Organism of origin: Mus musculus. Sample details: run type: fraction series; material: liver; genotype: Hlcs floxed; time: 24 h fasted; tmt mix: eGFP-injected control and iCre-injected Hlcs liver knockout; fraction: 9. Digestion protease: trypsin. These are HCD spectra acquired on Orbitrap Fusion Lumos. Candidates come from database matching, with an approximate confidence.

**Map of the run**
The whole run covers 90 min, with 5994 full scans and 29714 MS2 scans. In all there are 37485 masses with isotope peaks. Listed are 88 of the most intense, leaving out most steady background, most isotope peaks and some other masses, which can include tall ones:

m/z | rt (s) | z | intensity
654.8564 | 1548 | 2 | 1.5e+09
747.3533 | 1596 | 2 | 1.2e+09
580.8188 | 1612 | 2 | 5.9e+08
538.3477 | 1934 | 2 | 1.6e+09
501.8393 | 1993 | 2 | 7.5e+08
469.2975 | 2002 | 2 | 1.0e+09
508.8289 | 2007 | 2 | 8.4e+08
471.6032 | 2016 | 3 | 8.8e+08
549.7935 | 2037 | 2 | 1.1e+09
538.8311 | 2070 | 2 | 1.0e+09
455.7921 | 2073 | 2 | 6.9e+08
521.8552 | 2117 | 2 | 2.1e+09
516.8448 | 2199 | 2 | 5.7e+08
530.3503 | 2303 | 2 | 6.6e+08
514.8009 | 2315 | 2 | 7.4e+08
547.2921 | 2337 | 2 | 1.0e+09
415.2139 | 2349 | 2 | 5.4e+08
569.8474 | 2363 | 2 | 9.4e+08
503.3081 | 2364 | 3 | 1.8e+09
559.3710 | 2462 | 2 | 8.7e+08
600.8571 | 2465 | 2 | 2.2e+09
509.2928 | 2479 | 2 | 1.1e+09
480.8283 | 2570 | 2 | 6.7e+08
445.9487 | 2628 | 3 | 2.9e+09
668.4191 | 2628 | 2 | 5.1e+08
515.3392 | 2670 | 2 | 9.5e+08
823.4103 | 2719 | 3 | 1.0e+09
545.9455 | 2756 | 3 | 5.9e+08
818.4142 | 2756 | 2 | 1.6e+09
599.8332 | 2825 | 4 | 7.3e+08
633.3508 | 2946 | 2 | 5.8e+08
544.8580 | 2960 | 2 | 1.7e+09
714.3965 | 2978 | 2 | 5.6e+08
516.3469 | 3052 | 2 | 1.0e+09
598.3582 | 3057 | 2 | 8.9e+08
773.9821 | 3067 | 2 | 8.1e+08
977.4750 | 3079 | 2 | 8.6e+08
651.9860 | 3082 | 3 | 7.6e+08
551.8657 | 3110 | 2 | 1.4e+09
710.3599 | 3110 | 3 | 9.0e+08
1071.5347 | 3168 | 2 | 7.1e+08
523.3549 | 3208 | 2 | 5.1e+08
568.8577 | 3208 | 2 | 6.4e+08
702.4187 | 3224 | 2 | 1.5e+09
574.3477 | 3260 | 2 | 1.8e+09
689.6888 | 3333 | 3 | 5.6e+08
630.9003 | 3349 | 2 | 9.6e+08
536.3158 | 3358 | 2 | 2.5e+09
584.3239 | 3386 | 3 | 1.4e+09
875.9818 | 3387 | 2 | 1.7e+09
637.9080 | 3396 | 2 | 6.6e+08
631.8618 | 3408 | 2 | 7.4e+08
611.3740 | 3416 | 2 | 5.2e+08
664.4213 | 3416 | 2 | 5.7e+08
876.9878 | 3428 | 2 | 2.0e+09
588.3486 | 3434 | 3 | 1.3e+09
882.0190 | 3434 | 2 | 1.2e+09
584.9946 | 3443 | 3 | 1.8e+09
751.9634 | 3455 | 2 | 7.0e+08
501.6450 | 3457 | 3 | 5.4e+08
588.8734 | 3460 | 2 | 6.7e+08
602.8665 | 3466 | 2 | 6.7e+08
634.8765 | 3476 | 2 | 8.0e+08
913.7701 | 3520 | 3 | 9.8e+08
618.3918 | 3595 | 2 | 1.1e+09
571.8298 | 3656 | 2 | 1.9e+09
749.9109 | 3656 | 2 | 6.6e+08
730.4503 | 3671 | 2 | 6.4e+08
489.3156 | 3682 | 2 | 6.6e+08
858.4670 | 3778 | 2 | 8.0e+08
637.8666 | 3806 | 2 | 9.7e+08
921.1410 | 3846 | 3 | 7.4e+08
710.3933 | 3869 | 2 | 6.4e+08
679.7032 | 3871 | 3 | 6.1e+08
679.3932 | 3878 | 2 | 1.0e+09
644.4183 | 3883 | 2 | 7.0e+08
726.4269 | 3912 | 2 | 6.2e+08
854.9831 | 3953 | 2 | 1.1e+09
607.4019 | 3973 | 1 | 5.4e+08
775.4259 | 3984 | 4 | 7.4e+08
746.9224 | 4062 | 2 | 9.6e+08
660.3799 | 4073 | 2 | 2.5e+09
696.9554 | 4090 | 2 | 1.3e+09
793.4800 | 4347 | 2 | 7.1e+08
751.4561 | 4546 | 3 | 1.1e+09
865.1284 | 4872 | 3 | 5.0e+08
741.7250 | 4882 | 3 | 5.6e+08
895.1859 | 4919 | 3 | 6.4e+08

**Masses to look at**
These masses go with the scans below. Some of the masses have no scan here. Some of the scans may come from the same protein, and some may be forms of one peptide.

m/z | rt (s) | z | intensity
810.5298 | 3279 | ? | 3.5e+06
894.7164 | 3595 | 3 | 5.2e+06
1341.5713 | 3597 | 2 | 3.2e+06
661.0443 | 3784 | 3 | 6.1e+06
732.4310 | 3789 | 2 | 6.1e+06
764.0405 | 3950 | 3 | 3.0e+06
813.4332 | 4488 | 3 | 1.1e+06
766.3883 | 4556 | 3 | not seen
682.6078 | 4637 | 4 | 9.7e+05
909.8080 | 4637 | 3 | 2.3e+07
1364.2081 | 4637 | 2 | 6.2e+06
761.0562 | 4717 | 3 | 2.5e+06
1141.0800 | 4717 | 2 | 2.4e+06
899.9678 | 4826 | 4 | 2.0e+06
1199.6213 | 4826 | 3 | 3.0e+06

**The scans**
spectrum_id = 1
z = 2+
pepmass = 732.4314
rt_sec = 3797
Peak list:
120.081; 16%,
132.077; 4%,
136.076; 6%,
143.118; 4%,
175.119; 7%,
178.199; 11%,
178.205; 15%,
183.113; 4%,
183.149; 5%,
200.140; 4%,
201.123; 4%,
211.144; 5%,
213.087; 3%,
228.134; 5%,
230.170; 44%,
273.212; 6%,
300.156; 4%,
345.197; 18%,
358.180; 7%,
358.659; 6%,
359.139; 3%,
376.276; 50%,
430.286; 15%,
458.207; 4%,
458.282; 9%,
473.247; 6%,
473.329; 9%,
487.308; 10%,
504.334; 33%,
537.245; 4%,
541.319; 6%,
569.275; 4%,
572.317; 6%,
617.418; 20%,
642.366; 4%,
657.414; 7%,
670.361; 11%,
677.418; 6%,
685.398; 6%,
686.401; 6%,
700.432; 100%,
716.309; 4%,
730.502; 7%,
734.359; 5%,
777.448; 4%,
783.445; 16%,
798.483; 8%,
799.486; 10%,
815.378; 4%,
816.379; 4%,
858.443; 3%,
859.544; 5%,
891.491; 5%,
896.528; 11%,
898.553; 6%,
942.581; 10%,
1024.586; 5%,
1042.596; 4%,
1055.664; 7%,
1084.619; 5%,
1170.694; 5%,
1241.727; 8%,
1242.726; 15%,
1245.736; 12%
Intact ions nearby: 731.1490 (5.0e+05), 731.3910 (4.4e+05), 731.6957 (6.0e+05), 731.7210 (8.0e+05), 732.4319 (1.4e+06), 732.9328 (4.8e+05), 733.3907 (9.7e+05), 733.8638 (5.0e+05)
Peptide: [TMT6plex]-DIM[Oxidation]ELLQK[TMT6plex] - secure, 99%
Explained peaks: cleaved tag at 230.170, b1 at 345.197, y1 at 376.276, a2 at 430.286, b2 at 458.282, y2-NH3 at 487.308, y2 at 504.334, b3-CH4SO at 541.319, y3 at 617.418, b4-CH4SO at 670.361, prec-CH4SO++ at 700.432, y4 at 730.502, b4 at 734.359, b5-CH4SO at 783.445, y5 at 859.544, b6-CH4SO at 896.528, y6-CH4SO at 942.581, b7-CH4SO at 1024.586, y7-CH4SO at 1055.664

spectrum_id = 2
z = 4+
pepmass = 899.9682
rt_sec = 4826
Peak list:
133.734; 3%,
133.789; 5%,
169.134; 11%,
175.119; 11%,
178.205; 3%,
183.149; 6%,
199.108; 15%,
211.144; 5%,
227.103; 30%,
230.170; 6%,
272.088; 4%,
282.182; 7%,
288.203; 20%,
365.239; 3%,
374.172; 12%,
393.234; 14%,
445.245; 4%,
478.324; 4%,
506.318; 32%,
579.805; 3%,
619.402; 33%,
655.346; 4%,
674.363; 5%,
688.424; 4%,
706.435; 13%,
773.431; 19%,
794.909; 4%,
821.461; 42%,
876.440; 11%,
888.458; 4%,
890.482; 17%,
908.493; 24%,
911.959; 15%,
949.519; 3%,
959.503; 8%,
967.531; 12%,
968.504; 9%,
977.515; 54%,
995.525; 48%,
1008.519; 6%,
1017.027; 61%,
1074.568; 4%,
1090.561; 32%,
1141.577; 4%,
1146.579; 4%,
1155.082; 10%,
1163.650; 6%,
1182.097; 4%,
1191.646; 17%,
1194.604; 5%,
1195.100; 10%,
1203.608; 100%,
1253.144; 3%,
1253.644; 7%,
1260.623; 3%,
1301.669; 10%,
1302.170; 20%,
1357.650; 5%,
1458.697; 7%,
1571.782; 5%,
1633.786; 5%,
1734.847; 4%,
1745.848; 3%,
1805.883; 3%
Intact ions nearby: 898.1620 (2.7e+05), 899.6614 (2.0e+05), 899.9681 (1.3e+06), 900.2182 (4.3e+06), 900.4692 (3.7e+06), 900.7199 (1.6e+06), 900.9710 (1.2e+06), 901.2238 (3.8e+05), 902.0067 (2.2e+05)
Peptide: [TMT6plex]-YILSDSSPVPEFPLAYLTSENRDVWAELR - secure, 99%
Explained peaks: y1 at 175.119, int(PL-CO) at 183.149, int(PE-CO) at 199.108, int(PL) at 211.144, int(PE) at 227.103, cleaved tag at 230.170, int(PLA) at 282.182, y2 at 288.203, a1 at 365.239, int(PEF) at 374.172, b1 at 393.234, int(PLAY) at 445.245, a2 at 478.324, b2 at 506.318, y9++ at 579.805, b3 at 619.402, int(PEFPLA) at 655.346, y5 at 674.363, b4-H2O at 688.424, b4 at 706.435, y6 at 773.431, y13++ at 794.909, b5 at 821.461, y14++ at 876.440, y7 at 888.458, b6-H2O at 890.482, b6 at 908.493, y15++ at 911.959, y16-H2O++ at 959.503, a7 at 967.531, y16++ at 968.504, b7-H2O at 977.515, b7 at 995.525, y17-NH3++ at 1008.519, y17++ at 1017.027, b8-H2O at 1074.568, y18++ at 1090.561, y9-NH3 at 1141.577, y19-NH3++ at 1146.579, y19++ at 1155.082, a9 at 1163.650, b9 at 1191.646, y20-H2O++ at 1194.604, y20-NH3++ at 1195.100, y20++ at 1203.608, y21++ at 1253.144, y21++ isotope at 1253.644, y22++ at 1301.669, y22++ isotope at 1302.170, y11-NH3 at 1357.650, y12-NH3 at 1458.697, y13-NH3 at 1571.782, y14-NH3 at 1734.847, y15-NH3 at 1805.883

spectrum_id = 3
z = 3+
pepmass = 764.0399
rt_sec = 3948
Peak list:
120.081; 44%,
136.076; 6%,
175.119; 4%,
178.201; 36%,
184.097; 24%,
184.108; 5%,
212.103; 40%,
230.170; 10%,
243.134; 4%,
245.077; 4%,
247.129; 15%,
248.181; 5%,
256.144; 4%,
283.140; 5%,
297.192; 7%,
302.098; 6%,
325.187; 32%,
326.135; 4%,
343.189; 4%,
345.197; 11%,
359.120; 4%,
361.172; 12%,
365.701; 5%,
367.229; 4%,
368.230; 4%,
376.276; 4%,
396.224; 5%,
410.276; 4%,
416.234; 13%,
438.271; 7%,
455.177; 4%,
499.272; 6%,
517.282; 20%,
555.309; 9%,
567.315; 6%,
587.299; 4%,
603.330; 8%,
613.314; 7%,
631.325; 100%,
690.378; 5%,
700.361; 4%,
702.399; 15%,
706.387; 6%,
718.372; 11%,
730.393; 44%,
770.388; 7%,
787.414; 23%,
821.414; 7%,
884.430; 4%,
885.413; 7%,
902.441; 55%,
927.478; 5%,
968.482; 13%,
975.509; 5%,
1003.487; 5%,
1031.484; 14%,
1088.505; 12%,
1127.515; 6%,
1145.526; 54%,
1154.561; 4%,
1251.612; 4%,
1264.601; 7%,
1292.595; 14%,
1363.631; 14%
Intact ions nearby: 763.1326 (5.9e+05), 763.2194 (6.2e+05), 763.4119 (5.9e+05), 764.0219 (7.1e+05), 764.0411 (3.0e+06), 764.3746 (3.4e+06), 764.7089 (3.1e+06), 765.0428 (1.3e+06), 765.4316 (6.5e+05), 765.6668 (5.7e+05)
Peptide: [TMT6plex]-HTSYISGPWFDM[Oxidation]YLTAR - uncertain, 60%; else other - uncertain, 40%
Explained peaks: immonium F at 120.081, immonium Y at 136.076, y1 at 175.119, cleaved tag at 230.170, b1 at 367.229, b5++ at 416.234, b3 at 555.309, a4 at 690.378, b4-H2O at 700.361, y6-CH4SO at 706.387, b4 at 718.372, y6 at 770.388, y7-CH4SO at 821.414, y7 at 885.413, y8-CH4SO at 968.482, b7 at 975.509, y9-CH4SO at 1154.561, y10-CH4SO at 1251.612

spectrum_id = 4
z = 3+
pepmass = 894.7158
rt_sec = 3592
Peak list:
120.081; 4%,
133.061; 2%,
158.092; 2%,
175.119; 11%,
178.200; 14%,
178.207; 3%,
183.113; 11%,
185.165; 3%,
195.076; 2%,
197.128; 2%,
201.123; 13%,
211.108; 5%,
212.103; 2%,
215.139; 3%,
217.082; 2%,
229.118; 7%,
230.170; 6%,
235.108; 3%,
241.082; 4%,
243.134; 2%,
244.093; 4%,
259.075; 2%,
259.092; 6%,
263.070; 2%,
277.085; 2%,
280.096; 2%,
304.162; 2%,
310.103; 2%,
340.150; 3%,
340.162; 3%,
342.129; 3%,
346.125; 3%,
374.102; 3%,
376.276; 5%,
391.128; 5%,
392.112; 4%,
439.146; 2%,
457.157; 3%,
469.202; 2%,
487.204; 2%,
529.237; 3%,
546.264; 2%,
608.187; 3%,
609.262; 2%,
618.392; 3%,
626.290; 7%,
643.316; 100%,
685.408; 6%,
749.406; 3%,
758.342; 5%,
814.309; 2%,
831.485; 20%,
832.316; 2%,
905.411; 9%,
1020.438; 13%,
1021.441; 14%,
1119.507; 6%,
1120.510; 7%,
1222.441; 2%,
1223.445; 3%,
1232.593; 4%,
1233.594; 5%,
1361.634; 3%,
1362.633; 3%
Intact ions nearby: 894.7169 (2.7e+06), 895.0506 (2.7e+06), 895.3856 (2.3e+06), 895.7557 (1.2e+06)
Peptide: EVEETDEM[Oxidation]DQVELVDFDPNQER - secure, 99%
Explained peaks: immonium F at 120.081, y1-NH3 at 158.092, y1 at 175.119, a2 at 201.123, b2-H2O at 211.108, int(PN) at 212.103, int(EL-CO) at 215.139, int(TD) at 217.082, b2 at 229.118, int(EE-H2O) at 241.082, int(EL) at 243.134, int(DQ) at 244.093, int(EM[Oxidation]-H2O) at 259.075, int(EE) at 259.092, int(M[Oxidation]D) at 263.070, int(EM[Oxidation]) at 277.085, y2 at 304.162, b3-H2O at 340.150, int(PNQ) at 340.162, int(ETD) at 346.125, int(DEM[Oxidation]-H2O) at 374.102, int(M[Oxidation]DQ) at 391.128, int(DEM[Oxidation]) at 392.112, int(PNQE) at 469.202, b4 at 487.204, y4-NH3 at 529.237, y4 at 546.264, y5-NH3 at 626.290, y5 at 643.316, y6 at 758.342, b7-H2O at 814.309, b7 at 832.316, y7 at 905.411, y8 at 1020.438, y8 isotope at 1021.441, y9 at 1119.507, y9 isotope at 1120.510, b10 at 1222.441, b10 isotope at 1223.445, y10 at 1232.593, y10 isotope at 1233.594, y11 at 1361.634, y11 isotope at 1362.633

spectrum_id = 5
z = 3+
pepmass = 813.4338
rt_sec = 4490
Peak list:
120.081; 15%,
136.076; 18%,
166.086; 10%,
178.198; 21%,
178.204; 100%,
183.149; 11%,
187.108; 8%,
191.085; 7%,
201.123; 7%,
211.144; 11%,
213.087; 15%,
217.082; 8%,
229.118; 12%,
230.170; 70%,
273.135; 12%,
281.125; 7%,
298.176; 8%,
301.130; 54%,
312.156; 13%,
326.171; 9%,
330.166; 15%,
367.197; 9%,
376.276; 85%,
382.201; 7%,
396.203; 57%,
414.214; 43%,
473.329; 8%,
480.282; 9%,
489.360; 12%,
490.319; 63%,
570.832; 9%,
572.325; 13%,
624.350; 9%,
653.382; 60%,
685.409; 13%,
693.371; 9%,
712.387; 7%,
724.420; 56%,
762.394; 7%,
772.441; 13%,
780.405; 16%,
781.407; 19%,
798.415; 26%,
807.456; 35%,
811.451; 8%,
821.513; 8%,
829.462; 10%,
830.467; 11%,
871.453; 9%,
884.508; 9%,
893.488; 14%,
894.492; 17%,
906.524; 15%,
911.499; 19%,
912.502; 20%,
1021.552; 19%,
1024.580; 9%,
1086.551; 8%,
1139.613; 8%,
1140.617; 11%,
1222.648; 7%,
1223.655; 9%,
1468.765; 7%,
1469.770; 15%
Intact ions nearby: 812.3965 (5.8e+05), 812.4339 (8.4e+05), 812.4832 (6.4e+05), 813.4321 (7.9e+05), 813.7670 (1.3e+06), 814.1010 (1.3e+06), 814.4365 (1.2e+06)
Peptide: HYLPLSSILDTLDVM[Oxidation]AYNK[TMT6plex] - secure, 99%
Explained peaks: immonium Y at 136.076, int(LP-CO) at 183.149, int(LS) at 201.123, int(LP) at 211.144, int(DT) at 217.082, int(LD) at 229.118, cleaved tag at 230.170, a2 at 273.135, int(PLS) at 298.176, b2 at 301.130, int(LDT-H2O) at 312.156, int(LDT) at 330.166, y1 at 376.276, b3-H2O at 396.203, b3 at 414.214, y2 at 490.319, b5 at 624.350, y3 at 653.382, b6-H2O at 693.371, y4 at 724.420, b7-H2O at 780.405, b7 at 798.415, y5-CH4SO at 807.456, y5 at 871.453, b8-H2O at 893.488, y6-CH4SO at 906.524, b8 at 911.499, b8 isotope at 912.502, y7-CH4SO at 1021.552, b9 at 1024.580, b10 at 1139.613, b10 isotope at 1140.617, b11-H2O at 1222.648, b11-H2O isotope at 1223.655, b13 at 1468.765

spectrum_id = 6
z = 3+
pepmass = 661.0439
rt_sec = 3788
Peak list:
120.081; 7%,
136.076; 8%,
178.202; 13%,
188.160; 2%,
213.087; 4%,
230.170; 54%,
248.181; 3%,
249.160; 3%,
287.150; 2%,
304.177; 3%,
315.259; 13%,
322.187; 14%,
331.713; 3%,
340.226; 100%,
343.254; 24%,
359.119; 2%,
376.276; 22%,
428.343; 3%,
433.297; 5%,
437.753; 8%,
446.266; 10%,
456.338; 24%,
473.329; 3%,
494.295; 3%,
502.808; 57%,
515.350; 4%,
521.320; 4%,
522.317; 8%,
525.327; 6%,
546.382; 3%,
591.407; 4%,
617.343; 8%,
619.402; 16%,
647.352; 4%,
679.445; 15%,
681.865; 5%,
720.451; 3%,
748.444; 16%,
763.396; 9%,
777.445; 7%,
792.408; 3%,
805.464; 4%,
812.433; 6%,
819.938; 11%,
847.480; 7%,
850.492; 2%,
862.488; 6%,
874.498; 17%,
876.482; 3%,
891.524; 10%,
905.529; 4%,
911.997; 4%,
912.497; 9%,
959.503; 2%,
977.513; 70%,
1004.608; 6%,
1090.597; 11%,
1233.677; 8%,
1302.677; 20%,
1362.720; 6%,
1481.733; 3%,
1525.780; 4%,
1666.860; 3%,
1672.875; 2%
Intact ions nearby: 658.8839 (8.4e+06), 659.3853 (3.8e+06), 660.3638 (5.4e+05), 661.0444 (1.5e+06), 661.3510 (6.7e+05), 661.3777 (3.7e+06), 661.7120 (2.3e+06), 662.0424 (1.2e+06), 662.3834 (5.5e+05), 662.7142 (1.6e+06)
Peptide: [TMT6plex]-LLYEGGDIPDFRK[TMT6plex] - secure, 99%
Explained peaks: immonium F at 120.081, immonium Y at 136.076, int(PD) at 213.087, cleaved tag at 230.170, int(FR) at 304.177, a1 at 315.259, y3-NH3++ at 331.713, y3++ at 340.226, b1 at 343.254, int(EGGD) at 359.119, y1 at 376.276, a2 at 428.343, y5-NH3++ at 437.753, y5++ at 446.266, b2 at 456.338, y6-NH3++ at 494.295, y6++ at 502.808, y2-NH3 at 515.350, a3 at 591.407, y9++ at 617.343, b3 at 619.402, y3 at 679.445, y10++ at 681.865, a4 at 720.451, b4 at 748.444, y11++ at 763.396, y4-NH3 at 777.445, b5 at 805.464, y12++ at 819.938, b6 at 862.488, y5-NH3 at 874.498, y5 at 891.524, b7-H2O at 959.503, b7 at 977.513, y6 at 1004.608, b8 at 1090.597, y9 at 1233.677, b10 at 1302.677, y10 at 1362.720, y11 at 1525.780

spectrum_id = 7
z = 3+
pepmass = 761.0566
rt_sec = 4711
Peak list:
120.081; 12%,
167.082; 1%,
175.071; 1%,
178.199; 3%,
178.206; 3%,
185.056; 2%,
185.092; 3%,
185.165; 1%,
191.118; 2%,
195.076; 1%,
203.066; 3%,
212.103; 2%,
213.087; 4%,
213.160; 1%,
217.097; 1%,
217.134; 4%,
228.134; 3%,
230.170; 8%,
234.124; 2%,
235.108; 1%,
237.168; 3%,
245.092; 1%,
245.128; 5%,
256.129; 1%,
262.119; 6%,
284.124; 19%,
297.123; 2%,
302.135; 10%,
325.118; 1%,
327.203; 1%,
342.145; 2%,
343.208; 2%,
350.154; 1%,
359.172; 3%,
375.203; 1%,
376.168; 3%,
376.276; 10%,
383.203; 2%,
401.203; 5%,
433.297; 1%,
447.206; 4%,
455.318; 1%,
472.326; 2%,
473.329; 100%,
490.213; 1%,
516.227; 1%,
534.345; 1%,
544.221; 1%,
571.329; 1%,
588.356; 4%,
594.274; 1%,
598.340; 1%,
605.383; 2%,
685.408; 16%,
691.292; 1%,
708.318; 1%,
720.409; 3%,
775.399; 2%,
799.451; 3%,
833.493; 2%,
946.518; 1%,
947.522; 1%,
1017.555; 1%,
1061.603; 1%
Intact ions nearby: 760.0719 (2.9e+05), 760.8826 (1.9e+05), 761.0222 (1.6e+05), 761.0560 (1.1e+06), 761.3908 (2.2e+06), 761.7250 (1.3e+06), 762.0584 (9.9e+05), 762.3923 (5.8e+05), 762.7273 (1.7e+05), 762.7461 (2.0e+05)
Peptide: DSVVLNFNPFMAFNPDPK[TMT6plex] - secure, 99%
Explained peaks: immonium F at 120.081, a2 at 175.071, b2-H2O at 185.056, int(PD-CO) at 185.092, int(VL-CO) at 185.165, b2 at 203.066, int(NP) at 212.103, int(PD) at 213.087, int(VL) at 213.160, int(PF-CO) at 217.134, int(LN) at 228.134, cleaved tag at 230.170, int(NF-CO) at 234.124, y2++ at 237.168, int(PF) at 245.128, int(NF) at 262.119, b3-H2O at 284.124, b3 at 302.135, int(VLN) at 327.203, y4++ at 343.208, int(FMA) at 350.154, int(FNP) at 359.172, int(LNF) at 375.203, int(PFM) at 376.168, y1 at 376.276, b4 at 401.203, int(PFMA) at 447.206, y2-H2O at 455.318, y2 at 473.329, int(NPFM) at 490.213, y3-NH3 at 571.329, y3 at 588.356, int(PFMAF) at 594.274, y4 at 685.408, int(PFMAFN) at 708.318, b7 at 775.399, y5 at 799.451, y6 at 946.518, y6 isotope at 947.522, y7 at 1017.555

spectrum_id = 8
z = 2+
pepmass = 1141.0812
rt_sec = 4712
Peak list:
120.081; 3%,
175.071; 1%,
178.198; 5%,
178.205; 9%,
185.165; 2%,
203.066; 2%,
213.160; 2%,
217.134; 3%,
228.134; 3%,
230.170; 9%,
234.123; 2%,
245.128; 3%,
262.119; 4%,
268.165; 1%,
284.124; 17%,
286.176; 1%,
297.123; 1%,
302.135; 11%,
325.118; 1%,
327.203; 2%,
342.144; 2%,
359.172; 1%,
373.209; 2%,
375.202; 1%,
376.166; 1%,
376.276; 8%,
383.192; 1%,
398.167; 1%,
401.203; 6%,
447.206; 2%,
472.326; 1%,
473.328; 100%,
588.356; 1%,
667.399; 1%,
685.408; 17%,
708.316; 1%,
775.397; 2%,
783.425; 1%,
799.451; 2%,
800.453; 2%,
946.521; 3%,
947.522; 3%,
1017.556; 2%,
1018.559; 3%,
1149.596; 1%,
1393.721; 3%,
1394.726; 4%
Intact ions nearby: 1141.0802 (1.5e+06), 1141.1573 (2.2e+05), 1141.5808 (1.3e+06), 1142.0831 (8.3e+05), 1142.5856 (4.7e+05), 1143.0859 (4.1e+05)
The same neutral mass as scan 7, at another charge and at about the same time. Shared peaks include scan 7's b7, y1, y2, y3, y4, y5, y6 and y7.
Peptide: DSVVLNFNPFMAFNPDPK[TMT6plex] - secure, 99%
Explained peaks: immonium F at 120.081, a2 at 175.071, int(VL-CO) at 185.165, b2 at 203.066, int(VL) at 213.160, int(PF-CO) at 217.134, int(LN) at 228.134, cleaved tag at 230.170, int(NF-CO) at 234.123, int(PF) at 245.128, int(NF) at 262.119, int(SVV-H2O) at 268.165, b3-H2O at 284.124, int(SVV) at 286.176, b3 at 302.135, int(VLN) at 327.203, int(FNP) at 359.172, a4 at 373.209, int(LNF) at 375.202, y1 at 376.276, b4-H2O at 383.192, b4 at 401.203, int(PFMA) at 447.206, y2 at 473.328, y3 at 588.356, y4-H2O at 667.399, y4 at 685.408, int(PFMAFN) at 708.316, b7 at 775.397, y5 at 799.451, y6 at 946.521, y6 isotope at 947.522, y7 at 1017.556, y7 isotope at 1018.559

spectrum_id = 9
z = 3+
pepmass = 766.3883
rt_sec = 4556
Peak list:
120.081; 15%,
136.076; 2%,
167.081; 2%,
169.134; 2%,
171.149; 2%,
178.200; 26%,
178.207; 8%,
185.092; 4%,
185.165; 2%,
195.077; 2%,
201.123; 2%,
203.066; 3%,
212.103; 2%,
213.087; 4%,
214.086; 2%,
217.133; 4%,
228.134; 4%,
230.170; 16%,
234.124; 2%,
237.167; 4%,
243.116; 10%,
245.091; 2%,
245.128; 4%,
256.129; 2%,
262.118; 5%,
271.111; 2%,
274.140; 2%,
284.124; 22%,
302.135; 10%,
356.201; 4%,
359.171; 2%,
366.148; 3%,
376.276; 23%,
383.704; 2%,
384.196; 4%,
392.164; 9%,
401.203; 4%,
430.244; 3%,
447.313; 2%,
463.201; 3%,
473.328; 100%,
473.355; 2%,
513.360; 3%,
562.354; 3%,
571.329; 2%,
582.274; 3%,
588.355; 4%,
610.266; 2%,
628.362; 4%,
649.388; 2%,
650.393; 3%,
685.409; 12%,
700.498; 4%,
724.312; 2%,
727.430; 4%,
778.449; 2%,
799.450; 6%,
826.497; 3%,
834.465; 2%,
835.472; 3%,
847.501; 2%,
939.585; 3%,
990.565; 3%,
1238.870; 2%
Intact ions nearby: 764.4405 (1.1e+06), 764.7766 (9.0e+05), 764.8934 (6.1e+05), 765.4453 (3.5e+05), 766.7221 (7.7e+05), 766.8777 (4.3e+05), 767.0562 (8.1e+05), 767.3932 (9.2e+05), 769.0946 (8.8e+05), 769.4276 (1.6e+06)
Relative to scan 7, the neutral mass is about 16.00 Da heavier. The peaks in common include that scan's b3, b4, y1, y2, y2++, y3, y4 and y5.
Peptide: DSVVLNFNPFM[Oxidation]AFNPDPK[TMT6plex] - probable, 85%; else other - outside chance, 15%
Explained peaks: immonium F at 120.081, int(PD-CO) at 185.092, b2 at 203.066, int(NP) at 212.103, int(PD) at 213.087, int(PF-CO) at 217.133, int(LN) at 228.134, cleaved tag at 230.170, int(NF-CO) at 234.124, y2++ at 237.167, int(PF) at 245.128, int(NF) at 262.118, a3 at 274.140, b3-H2O at 284.124, b3 at 302.135, int(FNP) at 359.171, int(FM[Oxidation]A) at 366.148, y1 at 376.276, int(PFM[Oxidation]) at 392.164, b4 at 401.203, int(PFM[Oxidation]A) at 463.201, y2 at 473.328, y3-NH3 at 571.329, y3 at 588.355, int(PFM[Oxidation]AF) at 610.266, y4 at 685.409, int(PFM[Oxidation]AFN) at 724.312, y5 at 799.450

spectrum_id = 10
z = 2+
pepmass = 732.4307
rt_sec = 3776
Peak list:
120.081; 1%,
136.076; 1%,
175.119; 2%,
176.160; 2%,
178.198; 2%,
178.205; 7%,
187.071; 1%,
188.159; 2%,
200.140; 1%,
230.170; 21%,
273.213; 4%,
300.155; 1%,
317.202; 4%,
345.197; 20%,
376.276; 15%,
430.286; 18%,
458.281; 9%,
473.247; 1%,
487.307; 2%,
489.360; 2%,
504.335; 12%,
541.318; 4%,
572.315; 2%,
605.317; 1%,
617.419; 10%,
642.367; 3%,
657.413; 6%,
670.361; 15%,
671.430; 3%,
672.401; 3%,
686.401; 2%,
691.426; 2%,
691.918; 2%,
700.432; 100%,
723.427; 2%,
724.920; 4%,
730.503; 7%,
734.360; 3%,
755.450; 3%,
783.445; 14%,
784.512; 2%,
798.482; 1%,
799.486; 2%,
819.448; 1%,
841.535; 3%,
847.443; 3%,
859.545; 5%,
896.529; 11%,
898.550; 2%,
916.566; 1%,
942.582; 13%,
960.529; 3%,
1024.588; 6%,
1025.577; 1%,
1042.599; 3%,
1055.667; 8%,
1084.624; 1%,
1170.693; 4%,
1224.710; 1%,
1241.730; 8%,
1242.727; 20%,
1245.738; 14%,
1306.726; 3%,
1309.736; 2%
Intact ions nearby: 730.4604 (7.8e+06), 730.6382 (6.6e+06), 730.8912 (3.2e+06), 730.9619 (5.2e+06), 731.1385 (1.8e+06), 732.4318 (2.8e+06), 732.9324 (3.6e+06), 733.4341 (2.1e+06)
Same precursor as scan 1 and at about the same time. Recurring here: that scan's b1, b2, b4, y1, y2, y3, y4 and y5.
Peptide: [TMT6plex]-DIM[Oxidation]ELLQK[TMT6plex] - secure, 99%
Explained peaks: cleaved tag at 230.170, a1 at 317.202, b1 at 345.197, y1 at 376.276, a2 at 430.286, b2 at 458.281, y2-NH3 at 487.307, y2 at 504.335, b3-CH4SO at 541.318, b3 at 605.317, y3 at 617.419, b4-CH4SO at 670.361, prec-CH4SO++ at 700.432, prec-H2O++ at 723.427, y4 at 730.503, b4 at 734.360, b5-CH4SO at 783.445, a5 at 819.448, y5-H2O at 841.535, b5 at 847.443, y5 at 859.545, b6-CH4SO at 896.529, y6-CH4SO at 942.582, b6 at 960.529, b7-CH4SO at 1024.588, y7-CH4SO at 1055.667

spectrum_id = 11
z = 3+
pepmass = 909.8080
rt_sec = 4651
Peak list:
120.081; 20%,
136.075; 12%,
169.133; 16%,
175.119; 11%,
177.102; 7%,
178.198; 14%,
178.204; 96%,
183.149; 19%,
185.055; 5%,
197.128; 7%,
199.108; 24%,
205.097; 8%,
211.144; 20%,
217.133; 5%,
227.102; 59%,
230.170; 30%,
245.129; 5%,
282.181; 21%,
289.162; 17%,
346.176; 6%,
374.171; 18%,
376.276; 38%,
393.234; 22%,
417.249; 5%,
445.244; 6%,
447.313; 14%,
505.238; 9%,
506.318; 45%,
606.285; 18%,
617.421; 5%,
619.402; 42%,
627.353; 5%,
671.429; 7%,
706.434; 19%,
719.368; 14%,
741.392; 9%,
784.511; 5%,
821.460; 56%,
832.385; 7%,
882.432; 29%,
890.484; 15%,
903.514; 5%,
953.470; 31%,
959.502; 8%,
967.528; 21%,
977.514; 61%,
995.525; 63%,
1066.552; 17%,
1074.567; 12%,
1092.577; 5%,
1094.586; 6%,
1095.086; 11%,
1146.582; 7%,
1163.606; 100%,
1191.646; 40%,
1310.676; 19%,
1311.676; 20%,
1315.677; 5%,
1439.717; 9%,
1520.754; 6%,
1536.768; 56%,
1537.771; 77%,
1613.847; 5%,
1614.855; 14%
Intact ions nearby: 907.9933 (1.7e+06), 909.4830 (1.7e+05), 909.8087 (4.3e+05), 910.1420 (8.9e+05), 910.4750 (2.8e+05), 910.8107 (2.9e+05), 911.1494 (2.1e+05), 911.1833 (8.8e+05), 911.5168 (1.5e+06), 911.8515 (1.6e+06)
Against scan 2, the neutral mass is about 869.44 Da lighter. Recurring here: that scan's b1, b2, b3, b4, b5, b7, b9 and y1.
Peptide: [TMT6plex]-YILSDSSPVPEFPLAYLTSENR - secure, 99%
Explained peaks: immonium F at 120.081, immonium Y at 136.075, int(PV-CO) at 169.133, y1 at 175.119, int(PL-CO) at 183.149, int(PV) at 197.128, int(PE-CO) at 199.108, int(PL) at 211.144, int(FP-CO) at 217.133, int(PE) at 227.102, cleaved tag at 230.170, int(FP) at 245.129, int(PLA) at 282.181, y2 at 289.162, int(PEF) at 374.171, b1 at 393.234, int(PLAY) at 445.244, y4 at 505.238, b2 at 506.318, y5 at 606.285, b3 at 619.402, b4 at 706.434, y6 at 719.368, b5 at 821.460, y7 at 882.432, b6-H2O at 890.484, y8 at 953.470, a7 at 967.528, b7-H2O at 977.514, b7 at 995.525, y9 at 1066.552, b8-H2O at 1074.567, b8 at 1092.577, y10-NH3 at 1146.582, y10 at 1163.606, b9 at 1191.646, y11 at 1310.676, y11 isotope at 1311.676, y12 at 1439.717, y13 at 1536.768, y13 isotope at 1537.771

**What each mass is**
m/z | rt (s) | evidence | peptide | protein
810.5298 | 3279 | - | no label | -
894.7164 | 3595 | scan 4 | EVEETDEM[Oxidation]DQVELVDFDPNQER | Dnaja1
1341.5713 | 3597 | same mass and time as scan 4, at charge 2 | EVEETDEM[Oxidation]DQVELVDFDPNQER | Dnaja1
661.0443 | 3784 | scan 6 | [TMT6plex]-LLYEGGDIPDFRK[TMT6plex] | Ugt3a1
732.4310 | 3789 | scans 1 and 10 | [TMT6plex]-DIM[Oxidation]ELLQK[TMT6plex] | Ugt3a1
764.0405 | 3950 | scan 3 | [TMT6plex]-HTSYISGPWFDM[Oxidation]YLTAR (uncertain) | Cpt2, if the peptide is right
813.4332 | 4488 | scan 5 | HYLPLSSILDTLDVM[Oxidation]AYNK[TMT6plex] | Hexa
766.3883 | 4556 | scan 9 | DSVVLNFNPFM[Oxidation]AFNPDPK[TMT6plex] | Cpt2
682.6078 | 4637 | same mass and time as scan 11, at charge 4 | [TMT6plex]-YILSDSSPVPEFPLAYLTSENR | Cpt2
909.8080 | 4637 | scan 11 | [TMT6plex]-YILSDSSPVPEFPLAYLTSENR | Cpt2
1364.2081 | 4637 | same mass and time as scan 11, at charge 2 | [TMT6plex]-YILSDSSPVPEFPLAYLTSENR | Cpt2
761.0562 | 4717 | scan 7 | DSVVLNFNPFMAFNPDPK[TMT6plex] | Cpt2
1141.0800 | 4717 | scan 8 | DSVVLNFNPFMAFNPDPK[TMT6plex] | Cpt2
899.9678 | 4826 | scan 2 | [TMT6plex]-YILSDSSPVPEFPLAYLTSENRDVWAELR | Cpt2
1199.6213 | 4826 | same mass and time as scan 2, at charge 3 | [TMT6plex]-YILSDSSPVPEFPLAYLTSENRDVWAELR | Cpt2

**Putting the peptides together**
- Scans 1, 6 and 10: 2 peptides of UDP-glucuronosyltransferase 3A1 (Ugt3a1, Q3UP75). These scans cover residues 56-68 and 128-135 of its 523 residues.
- Scans 2, 7, 8, 9 and 11: 3 peptides of Carnitine O-palmitoyltransferase 2, mitochondrial (Cpt2, P52825). These scans cover residues 125-142 and 275-303 of its 658 residues. Scan 3 may belong here too.